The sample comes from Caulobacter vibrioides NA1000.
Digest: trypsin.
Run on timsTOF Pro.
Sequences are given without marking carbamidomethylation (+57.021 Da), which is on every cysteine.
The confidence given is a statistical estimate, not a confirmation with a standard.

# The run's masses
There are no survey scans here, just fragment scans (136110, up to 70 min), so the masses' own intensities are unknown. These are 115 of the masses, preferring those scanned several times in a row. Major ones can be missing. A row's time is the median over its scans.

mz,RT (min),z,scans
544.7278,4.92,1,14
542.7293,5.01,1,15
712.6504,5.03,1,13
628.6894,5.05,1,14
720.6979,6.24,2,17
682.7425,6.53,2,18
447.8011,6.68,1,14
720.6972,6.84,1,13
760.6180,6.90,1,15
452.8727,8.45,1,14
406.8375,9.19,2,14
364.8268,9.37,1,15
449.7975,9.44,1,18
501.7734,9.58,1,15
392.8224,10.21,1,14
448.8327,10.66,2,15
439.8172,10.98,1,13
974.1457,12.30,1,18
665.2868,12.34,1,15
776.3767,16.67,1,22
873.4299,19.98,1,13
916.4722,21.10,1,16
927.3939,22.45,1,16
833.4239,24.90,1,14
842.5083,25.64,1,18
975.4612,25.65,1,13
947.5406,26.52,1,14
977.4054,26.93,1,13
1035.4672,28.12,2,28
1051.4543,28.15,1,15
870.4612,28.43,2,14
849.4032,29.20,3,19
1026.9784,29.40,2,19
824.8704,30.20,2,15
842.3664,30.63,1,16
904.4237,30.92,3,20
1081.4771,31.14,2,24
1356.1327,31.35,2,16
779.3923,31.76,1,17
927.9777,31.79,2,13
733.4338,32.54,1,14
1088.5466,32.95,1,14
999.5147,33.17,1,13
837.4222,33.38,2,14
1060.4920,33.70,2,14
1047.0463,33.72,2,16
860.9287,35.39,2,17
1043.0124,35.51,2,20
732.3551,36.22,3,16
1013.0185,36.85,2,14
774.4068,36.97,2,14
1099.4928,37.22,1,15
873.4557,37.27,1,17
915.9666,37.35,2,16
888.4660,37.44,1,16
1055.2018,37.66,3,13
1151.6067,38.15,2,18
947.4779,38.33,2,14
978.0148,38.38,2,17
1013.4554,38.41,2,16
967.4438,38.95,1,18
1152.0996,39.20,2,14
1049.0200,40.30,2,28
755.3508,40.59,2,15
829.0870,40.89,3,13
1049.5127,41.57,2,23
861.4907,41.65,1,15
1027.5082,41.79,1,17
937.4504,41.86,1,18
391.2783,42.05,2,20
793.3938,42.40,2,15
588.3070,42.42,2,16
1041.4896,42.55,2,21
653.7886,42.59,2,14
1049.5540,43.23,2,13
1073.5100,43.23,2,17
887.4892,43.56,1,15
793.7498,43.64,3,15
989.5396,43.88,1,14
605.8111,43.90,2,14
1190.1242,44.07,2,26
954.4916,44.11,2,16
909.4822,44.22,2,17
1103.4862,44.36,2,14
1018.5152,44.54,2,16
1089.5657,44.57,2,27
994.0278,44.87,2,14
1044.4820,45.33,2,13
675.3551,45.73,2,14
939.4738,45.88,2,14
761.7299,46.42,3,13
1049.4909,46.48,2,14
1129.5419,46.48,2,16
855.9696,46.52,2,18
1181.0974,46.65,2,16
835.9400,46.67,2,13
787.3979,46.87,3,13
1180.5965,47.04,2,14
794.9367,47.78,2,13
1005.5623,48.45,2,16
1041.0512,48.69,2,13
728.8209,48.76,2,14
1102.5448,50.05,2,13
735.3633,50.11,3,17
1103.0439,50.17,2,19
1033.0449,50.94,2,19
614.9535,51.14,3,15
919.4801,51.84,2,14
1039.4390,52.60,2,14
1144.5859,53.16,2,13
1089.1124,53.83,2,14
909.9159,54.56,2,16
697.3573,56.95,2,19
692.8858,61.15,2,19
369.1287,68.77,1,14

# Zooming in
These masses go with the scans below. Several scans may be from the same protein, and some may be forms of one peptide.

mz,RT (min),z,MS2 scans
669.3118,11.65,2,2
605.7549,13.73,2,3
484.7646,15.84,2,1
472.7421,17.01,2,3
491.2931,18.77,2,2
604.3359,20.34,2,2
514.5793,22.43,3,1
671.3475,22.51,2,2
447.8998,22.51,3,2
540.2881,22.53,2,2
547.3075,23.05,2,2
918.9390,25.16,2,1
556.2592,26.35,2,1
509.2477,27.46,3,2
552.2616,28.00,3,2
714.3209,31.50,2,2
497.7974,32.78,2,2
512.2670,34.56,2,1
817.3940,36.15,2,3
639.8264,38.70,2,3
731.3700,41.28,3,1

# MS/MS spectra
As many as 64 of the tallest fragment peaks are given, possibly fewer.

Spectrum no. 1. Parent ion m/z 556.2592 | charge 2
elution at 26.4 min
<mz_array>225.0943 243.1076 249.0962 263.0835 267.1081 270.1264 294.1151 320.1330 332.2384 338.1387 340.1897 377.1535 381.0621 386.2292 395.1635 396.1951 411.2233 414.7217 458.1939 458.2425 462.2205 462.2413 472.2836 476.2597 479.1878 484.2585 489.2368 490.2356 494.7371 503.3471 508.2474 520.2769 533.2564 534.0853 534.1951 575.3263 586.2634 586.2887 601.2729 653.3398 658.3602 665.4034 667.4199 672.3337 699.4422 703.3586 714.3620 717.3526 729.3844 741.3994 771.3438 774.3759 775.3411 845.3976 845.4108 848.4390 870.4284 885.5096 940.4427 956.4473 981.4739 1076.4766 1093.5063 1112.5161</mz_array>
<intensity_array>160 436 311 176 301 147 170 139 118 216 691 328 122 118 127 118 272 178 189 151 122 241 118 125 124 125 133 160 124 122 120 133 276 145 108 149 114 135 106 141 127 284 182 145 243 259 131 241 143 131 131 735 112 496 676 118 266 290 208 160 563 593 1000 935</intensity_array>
Proposed sequence: EHAGLFDVSH (near certain, 99%)
Protein: aminomethyltransferase (gcvT, A0A0H3CD57)
Peaks accounted for:
243.1076 y2 +SH
717.3526 y6
774.3759 y7 +G
845.4108 y8 +A
267.1081 b2 +EH
395.1635 b4 +AG
508.2474 b5 +L
956.4473 b9
225.0943 y2-H2O
586.2634 y5-H2O
249.0962 b2-H2O
320.1330 b3-H2O
377.1535 b4-H2O
490.2356 b5-H2O

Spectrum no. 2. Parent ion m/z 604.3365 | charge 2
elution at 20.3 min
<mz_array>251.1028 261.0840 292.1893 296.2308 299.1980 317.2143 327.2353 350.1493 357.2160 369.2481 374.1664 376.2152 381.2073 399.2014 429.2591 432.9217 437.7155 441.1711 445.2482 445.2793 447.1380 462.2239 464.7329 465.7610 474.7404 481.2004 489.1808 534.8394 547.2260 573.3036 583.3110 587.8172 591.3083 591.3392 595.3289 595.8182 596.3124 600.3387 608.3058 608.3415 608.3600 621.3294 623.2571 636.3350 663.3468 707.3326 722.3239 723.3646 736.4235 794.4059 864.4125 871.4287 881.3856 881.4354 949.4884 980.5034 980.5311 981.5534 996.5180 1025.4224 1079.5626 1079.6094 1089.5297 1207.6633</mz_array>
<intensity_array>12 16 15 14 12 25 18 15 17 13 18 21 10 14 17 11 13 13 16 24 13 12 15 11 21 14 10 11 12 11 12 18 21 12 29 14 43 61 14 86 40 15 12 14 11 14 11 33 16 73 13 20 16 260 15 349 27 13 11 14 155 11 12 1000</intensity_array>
Proposed sequence: KVVSADYQGLK (near certain, 99%)
Protein: aminomethyltransferase (gcvT, A0A0H3CD57)
Peaks accounted for:
317.2143 y3 +GLK
445.2793 y4 +Q
608.3415 y5 +Y
723.3646 y6 +D
794.4059 y7 +A
881.4354 y8 +S
980.5034 y9 +V
1079.5626 y10 +V
327.2353 b3 +KVV
600.3387 b6 +SAD
474.7404 b9 2+ +YQG
591.3083 y5-NH3
864.4125 y8-NH3
583.3110 b6-NH3
437.7155 b8-NH3 2+
595.3289 precursor-H2O 2+
595.8182 precursor-NH3 2+
1207.6633 precursor

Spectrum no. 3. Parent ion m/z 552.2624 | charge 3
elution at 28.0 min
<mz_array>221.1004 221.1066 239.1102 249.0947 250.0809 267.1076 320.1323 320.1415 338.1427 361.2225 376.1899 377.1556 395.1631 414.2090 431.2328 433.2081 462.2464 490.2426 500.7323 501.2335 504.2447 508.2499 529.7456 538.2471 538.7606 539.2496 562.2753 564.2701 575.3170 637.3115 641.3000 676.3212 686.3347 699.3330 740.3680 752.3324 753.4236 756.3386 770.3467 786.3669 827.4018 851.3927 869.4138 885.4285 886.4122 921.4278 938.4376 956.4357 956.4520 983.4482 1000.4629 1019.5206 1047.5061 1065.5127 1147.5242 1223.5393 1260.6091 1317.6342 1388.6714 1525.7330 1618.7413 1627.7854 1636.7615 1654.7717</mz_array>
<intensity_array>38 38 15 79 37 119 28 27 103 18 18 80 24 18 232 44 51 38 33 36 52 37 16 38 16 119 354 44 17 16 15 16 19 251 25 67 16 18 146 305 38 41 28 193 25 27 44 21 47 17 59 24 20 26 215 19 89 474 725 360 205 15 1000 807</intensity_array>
Compared with scan 1, this peptide measures about 543.26 Da heavier. The peaks in common include that scan's b2, b4, b5 and b9. Moved by the same mass: scan 1's y2 to 786.3669 (y7 here), y6 to 1260.6091 (y11 here), y7 to 1317.6342 (y12 here), y8 to 1388.6714 (y13 here).
Proposed sequence: EHAGLFDVSHMGQAR (near certain, 99%)
Protein: aminomethyltransferase (gcvT, A0A0H3CD57)
Peaks accounted for:
431.2328 y4
562.2753 y5 +M
699.3330 y6 +H
786.3669 y7 +S
885.4285 y8 +V
1000.4629 y9 +D
500.7323 y9 2+
1147.5242 y10 +F
1260.6091 y11 +L
1317.6342 y12 +G
1388.6714 y13 +A
1525.7330 y14 +H
267.1076 b2 +EH
338.1427 b3 +A
395.1631 b4 +G
508.2499 b5 +L
770.3467 b7 +FD
869.4138 b8 +V
956.4520 b9 +S
414.2090 y4-NH3
983.4482 y9-NH3
686.3347 y13-NH3 2+
249.0947 b2-H2O
320.1323 b3-H2O
377.1556 b4-H2O
490.2426 b5-H2O
637.3115 b6-H2O
752.3324 b7-H2O
851.3927 b8-H2O
938.4376 b9-H2O
538.2471 b10-H2O 2+
239.1102 a2
1654.7717 precursor
433.2081 GLFD internal
501.2335 y9 2+ iso1

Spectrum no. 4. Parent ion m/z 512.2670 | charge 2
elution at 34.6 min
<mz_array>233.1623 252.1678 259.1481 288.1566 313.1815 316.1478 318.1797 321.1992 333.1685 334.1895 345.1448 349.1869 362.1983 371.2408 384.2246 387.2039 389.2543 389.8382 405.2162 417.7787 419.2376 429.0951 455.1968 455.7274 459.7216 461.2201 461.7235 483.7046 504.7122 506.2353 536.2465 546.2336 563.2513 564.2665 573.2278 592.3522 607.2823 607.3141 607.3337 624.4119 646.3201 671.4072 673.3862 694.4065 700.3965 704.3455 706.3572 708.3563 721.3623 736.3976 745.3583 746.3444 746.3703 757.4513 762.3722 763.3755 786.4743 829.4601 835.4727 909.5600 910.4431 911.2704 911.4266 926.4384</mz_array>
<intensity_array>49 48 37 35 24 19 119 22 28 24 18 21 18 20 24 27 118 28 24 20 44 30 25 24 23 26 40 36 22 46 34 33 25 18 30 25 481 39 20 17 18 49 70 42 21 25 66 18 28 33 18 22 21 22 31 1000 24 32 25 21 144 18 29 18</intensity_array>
Proposed sequence: LFGVTMAER (near certain, 99%)
Protein: Chromosome partition protein Smc (smc, B8GZ28)
Peaks accounted for:
506.2353 y4
607.2823 y5 +T
706.3572 y6 +V
763.3755 y7 +G
910.4431 y8 +F
455.7274 y8 2+
318.1797 b3 +LFG
745.3583 y7-H2O
746.3444 y7-NH3
233.1623 a2

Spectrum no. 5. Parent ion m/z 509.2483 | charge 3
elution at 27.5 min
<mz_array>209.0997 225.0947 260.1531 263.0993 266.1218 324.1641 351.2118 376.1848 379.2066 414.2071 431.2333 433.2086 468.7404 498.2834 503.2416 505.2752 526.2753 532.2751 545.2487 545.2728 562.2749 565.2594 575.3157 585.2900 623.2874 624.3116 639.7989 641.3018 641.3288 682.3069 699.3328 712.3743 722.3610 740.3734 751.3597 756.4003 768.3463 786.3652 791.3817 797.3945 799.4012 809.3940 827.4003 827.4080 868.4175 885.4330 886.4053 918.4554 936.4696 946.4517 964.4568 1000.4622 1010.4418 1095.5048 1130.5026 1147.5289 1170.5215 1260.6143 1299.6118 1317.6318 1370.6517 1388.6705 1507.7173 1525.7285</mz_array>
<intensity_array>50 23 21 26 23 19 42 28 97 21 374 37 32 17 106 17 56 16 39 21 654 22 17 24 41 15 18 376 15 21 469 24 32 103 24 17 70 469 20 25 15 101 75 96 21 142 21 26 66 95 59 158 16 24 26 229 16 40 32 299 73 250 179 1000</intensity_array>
Against scan 3, the neutral mass is about 129.04 Da lighter. The peaks in common include scan 3's y6, y7, y8, y9, y10, y11, y12 and y13. Shifted by that mass: scan 3's b3 to 209.0997 (b2 here), b4 to 266.1218 (b3 here), b5 to 379.2066 (b4 here), b7 to 641.3018 (b6 here), b8 to 740.3734 (b7 here).
Proposed sequence: HAGLFDVSHMGQAR (near certain, 99%)
Protein: aminomethyltransferase (gcvT, A0A0H3CD57)
Peaks accounted for:
431.2333 y4
562.2749 y5 +M
699.3328 y6 +H
786.3652 y7 +S
885.4330 y8 +V
1000.4622 y9 +D
1147.5289 y10 +F
1260.6143 y11 +L
1317.6318 y12 +G
1388.6705 y13 +A
209.0997 b2 +HA
266.1218 b3 +G
379.2066 b4 +L
526.2753 b5 +F
641.3018 b6 +D
740.3734 b7 +V
827.4080 b8 +S
414.2071 b8 2+
964.4568 b9 +H
1095.5048 b10 +M
545.2487 y5-NH3
682.3069 y6-NH3
768.3463 y7-H2O
868.4175 y8-NH3
1130.5026 y10-NH3
565.2594 y10-H2O 2+
1299.6118 y12-H2O
1370.6517 y13-H2O
623.2874 b6-H2O
722.3610 b7-H2O
809.3940 b8-H2O
946.4517 b9-H2O
351.2118 a4
498.2834 a5
712.3743 a7
936.4696 a9
503.2416 precursor-H2O 3+
1525.7285 precursor
263.0993 FD internal
324.1641 VSH internal
376.1848 LFD internal
433.2086 GLFD internal

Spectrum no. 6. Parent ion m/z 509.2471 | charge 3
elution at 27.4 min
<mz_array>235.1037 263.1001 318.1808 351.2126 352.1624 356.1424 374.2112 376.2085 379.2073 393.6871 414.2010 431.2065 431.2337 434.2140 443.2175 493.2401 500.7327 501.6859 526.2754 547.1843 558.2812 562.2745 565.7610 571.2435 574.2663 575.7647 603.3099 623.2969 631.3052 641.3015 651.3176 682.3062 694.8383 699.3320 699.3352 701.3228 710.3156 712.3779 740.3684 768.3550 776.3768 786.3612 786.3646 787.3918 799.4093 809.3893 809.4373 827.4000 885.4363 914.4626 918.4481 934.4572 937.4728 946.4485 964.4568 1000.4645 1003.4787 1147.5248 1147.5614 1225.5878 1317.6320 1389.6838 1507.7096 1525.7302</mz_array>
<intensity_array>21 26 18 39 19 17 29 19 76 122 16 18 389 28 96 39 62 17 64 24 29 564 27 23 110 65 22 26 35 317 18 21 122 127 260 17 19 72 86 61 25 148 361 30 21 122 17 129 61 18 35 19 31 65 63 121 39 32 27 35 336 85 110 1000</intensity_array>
Same precursor as scan 5 and at about the same time. Recurring here: scan 5's y4, y5, y6, y7, y8, y9, y10 and y12.
Proposed sequence: HAGLFDVSHMGQAR (near certain, 99%)
Protein: aminomethyltransferase (gcvT, A0A0H3CD57)
Peaks accounted for:
374.2112 y3 +QAR
431.2337 y4 +G
562.2745 y5 +M
699.3352 y6 +H
786.3646 y7 +S
393.6871 y7 2+
885.4363 y8 +V
443.2175 y8 2+
1000.4645 y9 +D
500.7327 y9 2+
1147.5248 y10 +F
574.2663 y10 2+
1317.6320 y12 +GL
694.8383 y13 2+ +A
379.2073 b4
526.2754 b5 +F
641.3015 b6 +D
740.3684 b7 +V
827.4000 b8 +S
414.2010 b8 2+
964.4568 b9 +H
682.3062 y6-NH3
768.3550 y7-H2O
434.2140 y8-H2O 2+
623.2969 b6-H2O
809.3893 b8-H2O
946.4485 b9-H2O
351.2126 a4
712.3779 a7
799.4093 a8
1525.7302 precursor
263.1001 FD internal
318.1808 GLF internal

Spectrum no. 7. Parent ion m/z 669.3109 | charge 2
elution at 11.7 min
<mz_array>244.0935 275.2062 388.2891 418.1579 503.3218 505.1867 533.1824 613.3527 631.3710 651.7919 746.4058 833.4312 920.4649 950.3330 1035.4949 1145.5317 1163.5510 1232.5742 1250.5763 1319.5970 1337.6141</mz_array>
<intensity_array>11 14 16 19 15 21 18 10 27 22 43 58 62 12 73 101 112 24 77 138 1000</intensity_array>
Proposed sequence: SSQDSSDQDLKK (near certain, 99%)
Protein: aminomethyltransferase (gcvT, A0A0H3CD57)
Peaks accounted for:
275.2062 y2 +KK
388.2891 y3 +L
503.3218 y4 +D
631.3710 y5 +Q
746.4058 y6 +D
833.4312 y7 +S
920.4649 y8 +S
1035.4949 y9 +D
1163.5510 y10 +Q
1250.5763 y11 +S
418.1579 b4
505.1867 b5 +S
950.3330 b9
1145.5317 y10-H2O
1232.5742 y11-H2O
1337.6141 precursor

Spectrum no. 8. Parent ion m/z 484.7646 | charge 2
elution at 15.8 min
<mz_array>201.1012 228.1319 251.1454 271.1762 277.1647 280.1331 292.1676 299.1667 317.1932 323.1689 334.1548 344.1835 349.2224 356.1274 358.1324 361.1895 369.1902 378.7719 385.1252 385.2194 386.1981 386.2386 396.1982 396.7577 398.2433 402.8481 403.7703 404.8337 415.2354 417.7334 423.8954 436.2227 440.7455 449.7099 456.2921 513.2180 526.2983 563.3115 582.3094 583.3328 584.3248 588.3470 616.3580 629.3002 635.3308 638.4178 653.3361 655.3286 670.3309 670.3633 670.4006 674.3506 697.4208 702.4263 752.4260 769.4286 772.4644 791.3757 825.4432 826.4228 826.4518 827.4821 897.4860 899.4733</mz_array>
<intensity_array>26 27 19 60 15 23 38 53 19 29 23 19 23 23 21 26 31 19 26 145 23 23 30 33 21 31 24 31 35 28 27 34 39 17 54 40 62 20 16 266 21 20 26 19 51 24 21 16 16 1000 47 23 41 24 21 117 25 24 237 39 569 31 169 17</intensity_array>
Proposed sequence: AAGVSGLHTR (near certain, 99%)
Protein: Chromosome partition protein Smc (smc, B8GZ28)
Peaks accounted for:
583.3328 y5
292.1676 y5 2+
670.3633 y6 +S
769.4286 y7 +V
385.2194 y7 2+
826.4518 y8 +G
897.4860 y9 +A
299.1667 b4
386.1981 b5 +S
396.1982 y3-NH3
653.3361 y6-NH3
271.1762 a4
228.1319 AGV internal

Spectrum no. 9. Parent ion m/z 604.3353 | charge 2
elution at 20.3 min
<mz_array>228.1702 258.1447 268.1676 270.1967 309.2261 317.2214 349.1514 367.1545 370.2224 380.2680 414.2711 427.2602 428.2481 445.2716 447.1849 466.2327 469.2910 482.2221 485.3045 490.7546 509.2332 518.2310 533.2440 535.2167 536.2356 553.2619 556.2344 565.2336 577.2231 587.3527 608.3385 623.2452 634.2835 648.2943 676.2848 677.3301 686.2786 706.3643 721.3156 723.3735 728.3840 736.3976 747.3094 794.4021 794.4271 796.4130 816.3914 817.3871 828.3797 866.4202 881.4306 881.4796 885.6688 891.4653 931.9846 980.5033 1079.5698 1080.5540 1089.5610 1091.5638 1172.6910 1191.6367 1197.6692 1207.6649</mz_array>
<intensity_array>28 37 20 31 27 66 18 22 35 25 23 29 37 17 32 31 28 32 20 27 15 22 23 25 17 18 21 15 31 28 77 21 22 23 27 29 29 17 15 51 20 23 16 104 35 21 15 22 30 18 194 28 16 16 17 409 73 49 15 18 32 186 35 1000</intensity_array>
The same precursor as scan 2 and at about the same time. The peaks in common include that scan's y3, y4, y5, y6, y7, y8, y9 and y10.
Proposed sequence: KVVSADYQGLK (near certain, 99%)
Protein: aminomethyltransferase (gcvT, A0A0H3CD57)
Peaks accounted for:
317.2214 y3 +GLK
445.2716 y4 +Q
608.3385 y5 +Y
723.3735 y6 +D
794.4021 y7 +A
881.4306 y8 +S
980.5033 y9 +V
490.7546 y9 2+
1079.5698 y10 +V
228.1702 b2 +KV
414.2711 b4 +VS
485.3045 b5 +A
891.4653 b8 +DYQ
428.2481 y4-NH3
309.2261 b3-H2O
466.2327 b9-NH3 2+
1207.6649 precursor
258.1447 VSA internal
349.1514 YQG internal

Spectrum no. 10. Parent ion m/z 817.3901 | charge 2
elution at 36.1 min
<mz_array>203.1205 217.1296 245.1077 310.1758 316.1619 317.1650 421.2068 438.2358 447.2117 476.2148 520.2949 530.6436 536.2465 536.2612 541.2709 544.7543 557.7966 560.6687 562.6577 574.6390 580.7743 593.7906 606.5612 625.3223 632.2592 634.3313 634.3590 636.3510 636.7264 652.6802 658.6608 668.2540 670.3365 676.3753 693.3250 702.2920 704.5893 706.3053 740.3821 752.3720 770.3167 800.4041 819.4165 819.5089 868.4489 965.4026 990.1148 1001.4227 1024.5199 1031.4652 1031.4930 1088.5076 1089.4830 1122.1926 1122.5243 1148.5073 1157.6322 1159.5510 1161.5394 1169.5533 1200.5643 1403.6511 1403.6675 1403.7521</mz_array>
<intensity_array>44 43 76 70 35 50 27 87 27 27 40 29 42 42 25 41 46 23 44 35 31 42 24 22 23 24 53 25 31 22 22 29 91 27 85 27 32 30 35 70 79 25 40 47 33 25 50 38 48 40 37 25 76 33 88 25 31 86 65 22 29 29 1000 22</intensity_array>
Proposed sequence: MVPFAGYSM[+15.9949]PVQYK (near certain, 99%)
Protein: aminomethyltransferase (gcvT, A0A0H3CD57)
Peaks accounted for:
310.1758 y2 +YK
438.2358 y3 +Q
634.3590 y5 +PV
1031.4930 y8 +YSM[+15.9949]
1088.5076 y9 +G
544.7543 y9 2+
1159.5510 y10 +A
1403.6675 y12 +PF
421.2068 y3-NH3
536.2465 y9-NH3 2+
693.3250 y12-H2O 2+
203.1205 a2

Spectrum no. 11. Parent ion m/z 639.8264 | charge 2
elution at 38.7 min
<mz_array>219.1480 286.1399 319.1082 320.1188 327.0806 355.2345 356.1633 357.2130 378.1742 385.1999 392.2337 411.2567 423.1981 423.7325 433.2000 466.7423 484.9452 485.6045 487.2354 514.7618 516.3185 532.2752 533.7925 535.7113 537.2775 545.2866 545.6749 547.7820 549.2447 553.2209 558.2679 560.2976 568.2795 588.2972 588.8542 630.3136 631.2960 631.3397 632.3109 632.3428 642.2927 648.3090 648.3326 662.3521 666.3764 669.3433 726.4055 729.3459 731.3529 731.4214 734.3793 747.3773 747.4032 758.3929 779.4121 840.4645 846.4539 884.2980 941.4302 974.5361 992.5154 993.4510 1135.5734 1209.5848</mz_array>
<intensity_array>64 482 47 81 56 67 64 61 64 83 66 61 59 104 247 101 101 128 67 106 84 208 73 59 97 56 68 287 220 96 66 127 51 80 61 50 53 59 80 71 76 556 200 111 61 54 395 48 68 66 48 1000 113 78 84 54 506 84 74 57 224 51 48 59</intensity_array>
Proposed sequence: DGLFVVVNGACK (near certain, 99%)
Protein: aminomethyltransferase (gcvT, A0A0H3CD57)
Peaks accounted for:
378.1742 y3 +ACK
549.2447 y5 +NG
648.3090 y6 +V
747.3773 y7 +V
846.4539 y8 +V
423.7325 y8 2+
286.1399 b3 +DGL
433.2000 b4 +F
532.2752 b5 +V
631.3397 b6 +V
631.2960 y6-NH3
545.2866 y10-NH3 2+

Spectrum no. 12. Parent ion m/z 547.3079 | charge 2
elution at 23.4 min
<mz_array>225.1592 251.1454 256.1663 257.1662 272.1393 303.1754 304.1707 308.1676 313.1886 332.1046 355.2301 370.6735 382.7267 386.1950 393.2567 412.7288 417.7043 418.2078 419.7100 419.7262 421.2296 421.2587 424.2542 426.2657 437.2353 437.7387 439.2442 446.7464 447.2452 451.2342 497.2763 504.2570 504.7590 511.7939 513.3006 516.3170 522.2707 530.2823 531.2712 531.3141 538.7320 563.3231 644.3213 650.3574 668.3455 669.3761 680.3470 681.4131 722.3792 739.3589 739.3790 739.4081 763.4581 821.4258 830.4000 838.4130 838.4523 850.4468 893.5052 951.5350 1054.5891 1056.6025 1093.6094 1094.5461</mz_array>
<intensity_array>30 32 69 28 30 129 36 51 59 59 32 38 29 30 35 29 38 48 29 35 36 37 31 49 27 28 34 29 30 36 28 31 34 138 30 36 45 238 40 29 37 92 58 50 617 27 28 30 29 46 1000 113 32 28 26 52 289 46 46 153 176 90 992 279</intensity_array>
Proposed sequence: AALVAHLDGAR (near certain, 99%)
Protein: Chromosome partition protein Smc (smc, B8GZ28)
Peaks accounted for:
303.1754 y3 +GAR
418.2078 y4 +D
668.3455 y6 +HL
739.3790 y7 +A
838.4523 y8 +V
419.7262 y8 2+
951.5350 y9 +L
511.7939 y10 2+ +A
256.1663 b3 +AAL
355.2301 b4 +V
426.2657 b5 +A
563.3231 b6 +H
821.4258 y8-NH3
1093.6094 precursor
308.1676 VAH internal

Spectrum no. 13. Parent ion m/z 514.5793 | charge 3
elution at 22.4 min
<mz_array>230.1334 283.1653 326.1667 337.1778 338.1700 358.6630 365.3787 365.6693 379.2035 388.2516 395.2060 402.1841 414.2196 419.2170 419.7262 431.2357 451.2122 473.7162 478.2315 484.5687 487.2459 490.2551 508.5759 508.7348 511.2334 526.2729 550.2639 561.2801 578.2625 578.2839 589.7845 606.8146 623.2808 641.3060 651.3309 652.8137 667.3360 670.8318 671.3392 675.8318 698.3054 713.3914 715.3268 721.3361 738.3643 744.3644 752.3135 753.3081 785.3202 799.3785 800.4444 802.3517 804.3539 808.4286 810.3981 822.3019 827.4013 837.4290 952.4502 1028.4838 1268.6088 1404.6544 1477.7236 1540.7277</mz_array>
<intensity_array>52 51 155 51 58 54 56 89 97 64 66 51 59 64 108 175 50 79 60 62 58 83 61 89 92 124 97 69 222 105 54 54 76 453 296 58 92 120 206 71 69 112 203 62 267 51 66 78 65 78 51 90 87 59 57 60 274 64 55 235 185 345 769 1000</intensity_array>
Relative to scan 5, this peptide measures about 15.99 Da heavier. The peaks in common include scan 5's b4, b5, b6, b8 and y4. Moved by the same mass: scan 5's y5 to 578.2625, y6 to 715.3268, y7 to 802.3517, y13 to 1404.6544.
Proposed sequence: HAGLFDVSHM[+15.9949]GQAR (near certain, 99%)
Protein: aminomethyltransferase (gcvT, A0A0H3CD57)
Peaks accounted for:
431.2357 y4
578.2625 y5 +M[+15.9949]
715.3268 y6 +H
802.3517 y7 +S
451.2122 y8 2+ +V
508.7348 y9 2+ +D
1404.6544 y13
379.2035 b4
526.2729 b5 +F
641.3060 b6 +D
827.4013 b8 +VS
651.3309 y6-CH4SO
698.3054 y6-NH3
785.3202 y7-NH3
837.4290 y8-CH4SO
419.2170 y8-CH4SO 2+
952.4502 y9-CH4SO
623.2808 b6-H2O
508.5759 precursor-H2O 3+

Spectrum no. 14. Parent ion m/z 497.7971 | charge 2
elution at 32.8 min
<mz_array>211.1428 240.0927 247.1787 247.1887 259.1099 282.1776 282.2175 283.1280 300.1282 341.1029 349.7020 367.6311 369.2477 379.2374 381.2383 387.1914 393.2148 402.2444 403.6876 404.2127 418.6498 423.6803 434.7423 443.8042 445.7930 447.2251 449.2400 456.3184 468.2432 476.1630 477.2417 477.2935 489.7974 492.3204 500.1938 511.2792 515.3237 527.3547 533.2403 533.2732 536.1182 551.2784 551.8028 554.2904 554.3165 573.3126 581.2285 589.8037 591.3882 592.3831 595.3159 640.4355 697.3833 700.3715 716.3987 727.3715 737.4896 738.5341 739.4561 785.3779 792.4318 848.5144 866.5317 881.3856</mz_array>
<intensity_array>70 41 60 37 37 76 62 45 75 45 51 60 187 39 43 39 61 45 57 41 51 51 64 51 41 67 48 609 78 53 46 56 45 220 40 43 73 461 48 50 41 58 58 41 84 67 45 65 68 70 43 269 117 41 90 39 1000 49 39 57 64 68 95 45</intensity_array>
Proposed sequence: GAEPLAPLVK (near certain, 99%)
Protein: Chromosome partition protein Smc (smc, B8GZ28)
Peaks accounted for:
456.3184 y4
527.3547 y5 +A
640.4355 y6 +L
737.4896 y7 +P
369.2477 y7 2+
866.5317 y8 +E
468.2432 b5
848.5144 y8-H2O
211.1428 PL internal
282.1776 PLA internal
591.3882 PLAPLV internal

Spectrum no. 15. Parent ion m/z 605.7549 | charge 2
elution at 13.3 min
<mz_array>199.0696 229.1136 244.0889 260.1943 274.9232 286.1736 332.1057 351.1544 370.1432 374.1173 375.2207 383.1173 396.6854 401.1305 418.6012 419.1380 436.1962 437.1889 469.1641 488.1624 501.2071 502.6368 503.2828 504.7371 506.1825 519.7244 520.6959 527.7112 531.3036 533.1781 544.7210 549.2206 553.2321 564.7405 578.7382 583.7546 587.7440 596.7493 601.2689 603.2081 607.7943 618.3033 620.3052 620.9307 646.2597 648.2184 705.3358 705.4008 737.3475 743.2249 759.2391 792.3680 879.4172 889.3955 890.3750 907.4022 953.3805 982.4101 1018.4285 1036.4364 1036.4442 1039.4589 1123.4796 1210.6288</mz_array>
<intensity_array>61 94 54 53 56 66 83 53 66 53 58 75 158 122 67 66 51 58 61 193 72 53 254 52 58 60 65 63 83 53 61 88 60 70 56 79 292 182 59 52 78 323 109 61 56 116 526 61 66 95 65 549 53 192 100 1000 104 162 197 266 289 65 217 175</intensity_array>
Proposed sequence: SSQ[+0.9840]DSSDQDLK (near certain, 99%)
Protein: aminomethyltransferase (gcvT, A0A0H3CD57)
Peaks accounted for:
260.1943 y2 +LK
375.2207 y3 +D
503.2828 y4 +Q
618.3033 y5 +D
705.3358 y6 +S
792.3680 y7 +S
396.6854 y7 2+
907.4022 y8 +D
1036.4442 y9 +Q[+0.9840]
1123.4796 y10 +S
419.1380 b4
506.1825 b5 +S
601.2689 y5-NH3
889.3955 y8-H2O
890.3750 y8-NH3
1018.4285 y9-H2O
553.2321 y10-H2O 2+
401.1305 b4-H2O
488.1624 b5-H2O
596.7493 precursor-H2O 2+
244.0889 DQ internal
332.1057 SQ[+0.9840]D internal

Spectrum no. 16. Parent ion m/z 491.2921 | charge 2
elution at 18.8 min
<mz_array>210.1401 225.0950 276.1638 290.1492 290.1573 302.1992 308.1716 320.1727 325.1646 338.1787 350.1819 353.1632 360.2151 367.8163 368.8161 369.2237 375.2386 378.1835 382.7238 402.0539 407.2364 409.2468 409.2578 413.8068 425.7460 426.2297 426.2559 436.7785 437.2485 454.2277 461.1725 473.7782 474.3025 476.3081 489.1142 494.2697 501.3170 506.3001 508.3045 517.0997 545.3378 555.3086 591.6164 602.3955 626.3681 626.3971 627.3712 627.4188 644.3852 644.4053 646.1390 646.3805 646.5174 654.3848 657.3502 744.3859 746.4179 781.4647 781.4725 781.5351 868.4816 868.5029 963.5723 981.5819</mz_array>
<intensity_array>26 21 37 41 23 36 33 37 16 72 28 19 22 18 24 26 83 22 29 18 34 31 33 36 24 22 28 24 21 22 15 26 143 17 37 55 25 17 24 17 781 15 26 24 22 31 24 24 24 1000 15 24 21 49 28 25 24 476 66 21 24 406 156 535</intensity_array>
Proposed sequence: LSHVAVVTR (near certain, 99%)
Protein: Chromosome partition protein Smc (smc, B8GZ28)
Peaks accounted for:
276.1638 y2 +TR
375.2386 y3 +V
474.3025 y4 +V
545.3378 y5 +A
644.4053 y6 +V
781.4647 y7 +H
868.5029 y8 +S
338.1787 b3 +LSH
437.2485 b4 +V
626.3971 y6-H2O
627.3712 y6-NH3
382.7238 y7-NH3 2+
425.7460 y8-H2O 2+
320.1727 b3-H2O
981.5819 precursor
225.0950 SH internal
308.1716 HVA internal
407.2364 HVAV internal

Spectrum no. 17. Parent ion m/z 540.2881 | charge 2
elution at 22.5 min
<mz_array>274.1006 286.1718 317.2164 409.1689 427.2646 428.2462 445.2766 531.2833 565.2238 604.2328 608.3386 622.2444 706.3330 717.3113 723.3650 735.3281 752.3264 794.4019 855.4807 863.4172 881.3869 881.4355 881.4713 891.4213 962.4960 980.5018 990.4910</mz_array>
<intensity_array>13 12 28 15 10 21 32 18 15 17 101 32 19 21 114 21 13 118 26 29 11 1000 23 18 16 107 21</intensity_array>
Against scan 9, this peptide measures about 128.09 Da lighter. Shared peaks include that scan's y3, y4, y5, y6, y7, y8 and y9. Shifted by that mass: scan 9's b4 to 286.1718 (b3 here).
Proposed sequence: VVSADYQGLK (near certain, 99%)
Protein: aminomethyltransferase (gcvT, A0A0H3CD57)
Peaks accounted for:
317.2164 y3 +GLK
445.2766 y4 +Q
608.3386 y5 +Y
723.3650 y6 +D
794.4019 y7 +A
881.4355 y8 +S
980.5018 y9 +V
286.1718 b3 +VVS
427.2646 y4-H2O
428.2462 y4-NH3
706.3330 y6-NH3
863.4172 y8-H2O
962.4960 y9-H2O
531.2833 precursor-H2O 2+
274.1006 SAD internal

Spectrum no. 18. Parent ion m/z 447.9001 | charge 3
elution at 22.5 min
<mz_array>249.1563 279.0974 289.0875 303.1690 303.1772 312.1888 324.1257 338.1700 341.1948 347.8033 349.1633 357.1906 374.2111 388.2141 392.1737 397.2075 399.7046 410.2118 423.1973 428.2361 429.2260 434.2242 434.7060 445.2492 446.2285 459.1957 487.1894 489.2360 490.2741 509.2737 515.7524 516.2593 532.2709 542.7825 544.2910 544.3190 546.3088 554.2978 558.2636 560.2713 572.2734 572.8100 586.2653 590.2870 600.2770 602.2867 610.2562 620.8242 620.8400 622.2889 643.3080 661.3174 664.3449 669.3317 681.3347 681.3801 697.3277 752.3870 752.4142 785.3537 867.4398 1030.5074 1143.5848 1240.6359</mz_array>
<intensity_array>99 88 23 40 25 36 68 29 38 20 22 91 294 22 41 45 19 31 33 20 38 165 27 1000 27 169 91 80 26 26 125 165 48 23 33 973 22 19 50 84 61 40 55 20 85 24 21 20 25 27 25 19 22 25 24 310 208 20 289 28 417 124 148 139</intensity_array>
Proposed sequence: TPLYDAHVAAGAR (near certain, 99%)
Protein: aminomethyltransferase (gcvT, A0A0H3CD57)
Peaks accounted for:
303.1772 y3 +GAR
374.2111 y4 +A
445.2492 y5 +A
544.3190 y6 +V
681.3801 y7 +H
341.1948 y7 2+
752.4142 y8 +A
867.4398 y9 +D
434.2242 y9 2+
1030.5074 y10 +Y
515.7524 y10 2+
1143.5848 y11 +L
1240.6359 y12 +P
620.8242 y12 2+
312.1888 b3 +TPL
590.2870 b5 +YD
661.3174 b6 +A
357.1906 y4-NH3
664.3449 y7-NH3
572.2734 b5-H2O
643.3080 b6-H2O
279.0974 YD internal
423.1973 DAHV internal
487.1894 YDAH internal
489.2360 PLYD internal
560.2713 PLYDA internal
697.3277 PLYDAH internal

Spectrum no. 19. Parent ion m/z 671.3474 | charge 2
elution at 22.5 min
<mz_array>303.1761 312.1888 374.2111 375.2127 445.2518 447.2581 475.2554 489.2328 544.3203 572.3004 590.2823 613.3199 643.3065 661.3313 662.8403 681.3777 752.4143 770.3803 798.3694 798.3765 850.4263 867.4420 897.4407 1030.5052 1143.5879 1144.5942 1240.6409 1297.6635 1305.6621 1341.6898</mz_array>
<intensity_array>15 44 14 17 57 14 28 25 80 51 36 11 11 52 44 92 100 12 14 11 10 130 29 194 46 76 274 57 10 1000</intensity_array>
The same neutral mass as scan 18, in a different charge state and at about the same time. Recurring here: scan 18's y5, y6, y7, y8, y9, y10, y11 and y12.
Proposed sequence: TPLYDAHVAAGAR (near certain, 99%)
Protein: aminomethyltransferase (gcvT, A0A0H3CD57)
Peaks accounted for:
303.1761 y3 +GAR
374.2111 y4 +A
445.2518 y5 +A
544.3203 y6 +V
681.3777 y7 +H
752.4143 y8 +A
867.4420 y9 +D
1030.5052 y10 +Y
1143.5879 y11 +L
572.3004 y11 2+
1240.6409 y12 +P
312.1888 b3 +TPL
475.2554 b4 +Y
590.2823 b5 +D
798.3765 b7 +AH
897.4407 b8 +V
850.4263 y9-NH3
643.3065 b6-H2O
447.2581 a4
770.3803 a7
662.8403 precursor-NH3 2+
1341.6898 precursor
489.2328 PLYD internal

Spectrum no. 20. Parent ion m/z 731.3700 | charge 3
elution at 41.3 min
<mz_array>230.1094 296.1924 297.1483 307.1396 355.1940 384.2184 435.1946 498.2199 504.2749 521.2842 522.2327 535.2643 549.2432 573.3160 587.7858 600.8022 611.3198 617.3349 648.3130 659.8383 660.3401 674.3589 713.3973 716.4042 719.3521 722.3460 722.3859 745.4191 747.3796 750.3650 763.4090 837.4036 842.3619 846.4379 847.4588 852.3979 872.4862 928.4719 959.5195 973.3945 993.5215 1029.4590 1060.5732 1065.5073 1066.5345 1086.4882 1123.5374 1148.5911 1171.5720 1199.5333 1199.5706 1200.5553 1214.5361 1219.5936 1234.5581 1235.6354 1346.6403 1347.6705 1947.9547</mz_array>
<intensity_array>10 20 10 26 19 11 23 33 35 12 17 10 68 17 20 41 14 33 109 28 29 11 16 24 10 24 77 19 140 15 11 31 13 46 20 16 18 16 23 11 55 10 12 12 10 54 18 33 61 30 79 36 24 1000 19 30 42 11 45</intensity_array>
Relative to scan 11, this peptide measures about 913.45 Da heavier. The peaks in common include that scan's y5, y6, y7 and y8. Shifted by that mass: scan 11's b3 to 1199.5706 (b11 here), b4 to 1346.6403 (b12 here).
Proposed sequence: LMTARPDEDGLFVVVNGACK (near certain, 99%)
Protein: aminomethyltransferase (gcvT, A0A0H3CD57)
Peaks accounted for:
307.1396 y2 +CK
435.1946 y4 +GA
549.2432 y5 +N
648.3130 y6 +V
747.3796 y7 +V
846.4379 y8 +V
993.5215 y9 +F
1947.9547 y18
573.3160 b5
1029.4590 b9
1086.4882 b10 +G
1199.5706 b11 +L
1346.6403 b12 +F
1171.5720 a11

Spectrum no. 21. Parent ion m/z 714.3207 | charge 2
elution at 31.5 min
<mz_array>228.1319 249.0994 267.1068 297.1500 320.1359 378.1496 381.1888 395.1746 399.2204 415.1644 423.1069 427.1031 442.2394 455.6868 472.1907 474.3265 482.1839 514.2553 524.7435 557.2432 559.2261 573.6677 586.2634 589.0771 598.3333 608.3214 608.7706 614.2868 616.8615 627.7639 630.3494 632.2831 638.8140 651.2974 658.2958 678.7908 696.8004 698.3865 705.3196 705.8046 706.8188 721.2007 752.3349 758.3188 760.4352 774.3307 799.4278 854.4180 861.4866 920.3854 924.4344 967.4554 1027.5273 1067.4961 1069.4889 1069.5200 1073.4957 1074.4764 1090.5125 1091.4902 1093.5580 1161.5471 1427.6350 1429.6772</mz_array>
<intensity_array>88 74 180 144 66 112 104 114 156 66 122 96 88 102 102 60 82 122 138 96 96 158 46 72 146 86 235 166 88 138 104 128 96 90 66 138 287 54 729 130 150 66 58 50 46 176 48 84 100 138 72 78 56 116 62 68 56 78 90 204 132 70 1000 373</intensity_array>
Relative to scan 3, the neutral mass is about 227.14 Da lighter. The peaks in common include that scan's b2. Shifted by that mass: that scan's y6 to 472.1907 (y4 here), y7 to 559.2261 (y5 here), y8 to 658.2958 (y6 here), y10 to 920.3854 (y8 here), y12 to 1090.5125 (y10 here).
Proposed sequence: EHAGLFDVSHMGQ (near certain, 99%)
Protein: aminomethyltransferase (gcvT, A0A0H3CD57)
Peaks accounted for:
472.1907 y4
559.2261 y5 +S
658.2958 y6 +V
920.3854 y8 +FD
1090.5125 y10 +GL
1161.5471 y11 +A
267.1068 b2 +EH
395.1746 b4 +AG
249.0994 b2-H2O
320.1359 b3-H2O
752.3349 b7-H2O
632.2831 b12-H2O 2+
705.3196 precursor-H2O 2+
705.8046 precursor-NH3 2+
1427.6350 precursor

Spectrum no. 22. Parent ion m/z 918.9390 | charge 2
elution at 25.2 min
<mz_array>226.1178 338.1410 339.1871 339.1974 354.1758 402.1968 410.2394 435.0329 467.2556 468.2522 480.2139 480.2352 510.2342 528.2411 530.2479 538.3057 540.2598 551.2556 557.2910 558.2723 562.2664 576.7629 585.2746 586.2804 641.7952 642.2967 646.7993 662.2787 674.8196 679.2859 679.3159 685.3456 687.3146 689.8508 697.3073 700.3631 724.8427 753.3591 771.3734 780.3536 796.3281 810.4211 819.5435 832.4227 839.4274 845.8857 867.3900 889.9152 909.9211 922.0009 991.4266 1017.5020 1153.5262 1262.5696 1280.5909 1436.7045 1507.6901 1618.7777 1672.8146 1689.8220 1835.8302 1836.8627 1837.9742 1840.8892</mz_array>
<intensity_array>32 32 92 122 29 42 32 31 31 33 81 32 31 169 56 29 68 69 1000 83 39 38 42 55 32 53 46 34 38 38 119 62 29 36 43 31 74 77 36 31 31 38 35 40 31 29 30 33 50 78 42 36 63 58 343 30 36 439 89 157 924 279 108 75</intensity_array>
Proposed sequence: EAHAAAQTSGDLQPQLAE (near certain, 99%)
Protein: Chromosome partition protein Smc (smc, B8GZ28)
Peaks accounted for:
557.2910 y5
685.3456 y6 +Q
338.1410 b3 +EAH
480.2139 b5 +AA
551.2556 b6 +A
679.3159 b7 +Q
780.3536 b8 +T
867.3900 b9 +S
576.7629 b12 2+ +GDL
1280.5909 b13 +Q
753.3591 b15 2+ +PQ
1618.7777 b16 +L
1689.8220 b17 +A
540.2598 y5-NH3
662.2787 b7-NH3
1262.5696 b13-H2O
1672.8146 b17-NH3
909.9211 precursor-H2O 2+
1836.8627 precursor
226.1178 QP internal
354.1758 QPQ internal
410.2394 PQLA internal

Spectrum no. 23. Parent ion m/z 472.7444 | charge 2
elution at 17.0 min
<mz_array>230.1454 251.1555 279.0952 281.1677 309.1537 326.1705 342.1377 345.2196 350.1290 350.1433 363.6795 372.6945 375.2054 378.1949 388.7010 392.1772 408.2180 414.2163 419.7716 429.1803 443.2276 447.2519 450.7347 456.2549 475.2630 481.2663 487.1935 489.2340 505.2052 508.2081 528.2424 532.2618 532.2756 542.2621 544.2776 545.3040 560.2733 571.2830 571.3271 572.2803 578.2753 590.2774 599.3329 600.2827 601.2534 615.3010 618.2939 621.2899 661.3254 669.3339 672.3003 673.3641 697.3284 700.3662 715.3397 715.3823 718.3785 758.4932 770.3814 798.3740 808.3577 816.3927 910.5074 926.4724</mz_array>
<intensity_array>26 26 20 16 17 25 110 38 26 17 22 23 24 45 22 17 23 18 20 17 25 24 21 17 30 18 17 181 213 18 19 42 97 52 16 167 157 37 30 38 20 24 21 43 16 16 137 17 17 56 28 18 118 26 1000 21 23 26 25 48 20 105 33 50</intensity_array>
Proposed sequence: KTPLYDAH (near certain, 99%)
Protein: aminomethyltransferase (gcvT, A0A0H3CD57)
Peaks accounted for:
342.1377 y3 +DAH
505.2052 y4 +Y
618.2939 y5 +L
715.3397 y6 +P
816.3927 y7 +T
230.1454 b2 +KT
718.3785 b6
487.1935 y4-H2O
600.2827 y5-H2O
697.3284 y6-H2O
798.3740 y7-H2O
700.3662 b6-H2O
489.2340 PLYD internal
560.2733 PLYDA internal

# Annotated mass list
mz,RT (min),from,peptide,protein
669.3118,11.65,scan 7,SSQDSSDQDLKK,gcvT
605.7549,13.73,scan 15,SSQ[+0.9840]DSSDQDLK,gcvT
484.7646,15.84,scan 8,AAGVSGLHTR,smc
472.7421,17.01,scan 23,KTPLYDAH,gcvT
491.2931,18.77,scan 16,LSHVAVVTR,smc
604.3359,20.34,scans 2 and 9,KVVSADYQGLK,gcvT
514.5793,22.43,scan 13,HAGLFDVSHM[+15.9949]GQAR,gcvT
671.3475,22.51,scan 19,TPLYDAHVAAGAR,gcvT
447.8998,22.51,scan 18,TPLYDAHVAAGAR,gcvT
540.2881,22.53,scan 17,VVSADYQGLK,gcvT
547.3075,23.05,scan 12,AALVAHLDGAR,smc
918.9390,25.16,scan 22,EAHAAAQTSGDLQPQLAE,smc
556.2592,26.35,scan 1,EHAGLFDVSH,gcvT
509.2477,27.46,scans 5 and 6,HAGLFDVSHMGQAR,gcvT
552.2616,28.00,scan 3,EHAGLFDVSHMGQAR,gcvT
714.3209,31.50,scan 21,EHAGLFDVSHMGQ,gcvT
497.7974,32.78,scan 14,GAEPLAPLVK,smc
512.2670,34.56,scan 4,LFGVTMAER,smc
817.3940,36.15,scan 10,MVPFAGYSM[+15.9949]PVQYK,gcvT
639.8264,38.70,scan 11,DGLFVVVNGACK,gcvT
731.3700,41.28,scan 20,LMTARPDEDGLFVVVNGACK,gcvT

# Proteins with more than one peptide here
- Scans 1, 2, 3, 5, 6, 7, 9, 10, 11, 13, 15, 17, 18, 19, 20, 21 and 23: 13 peptides of aminomethyltransferase (gcvT, A0A0H3CD57). These scans cover residues 2-40, 52-66, 78-88 and 108-127 of its 375 residues.
- Scans 4, 8, 12, 14, 16 and 22: 6 peptides of Chromosome partition protein Smc (smc, B8GZ28). These scans cover residues 167-176, 558-567, 576-584, 729-746, 878-888 and 1120-1128 of its 1147 residues.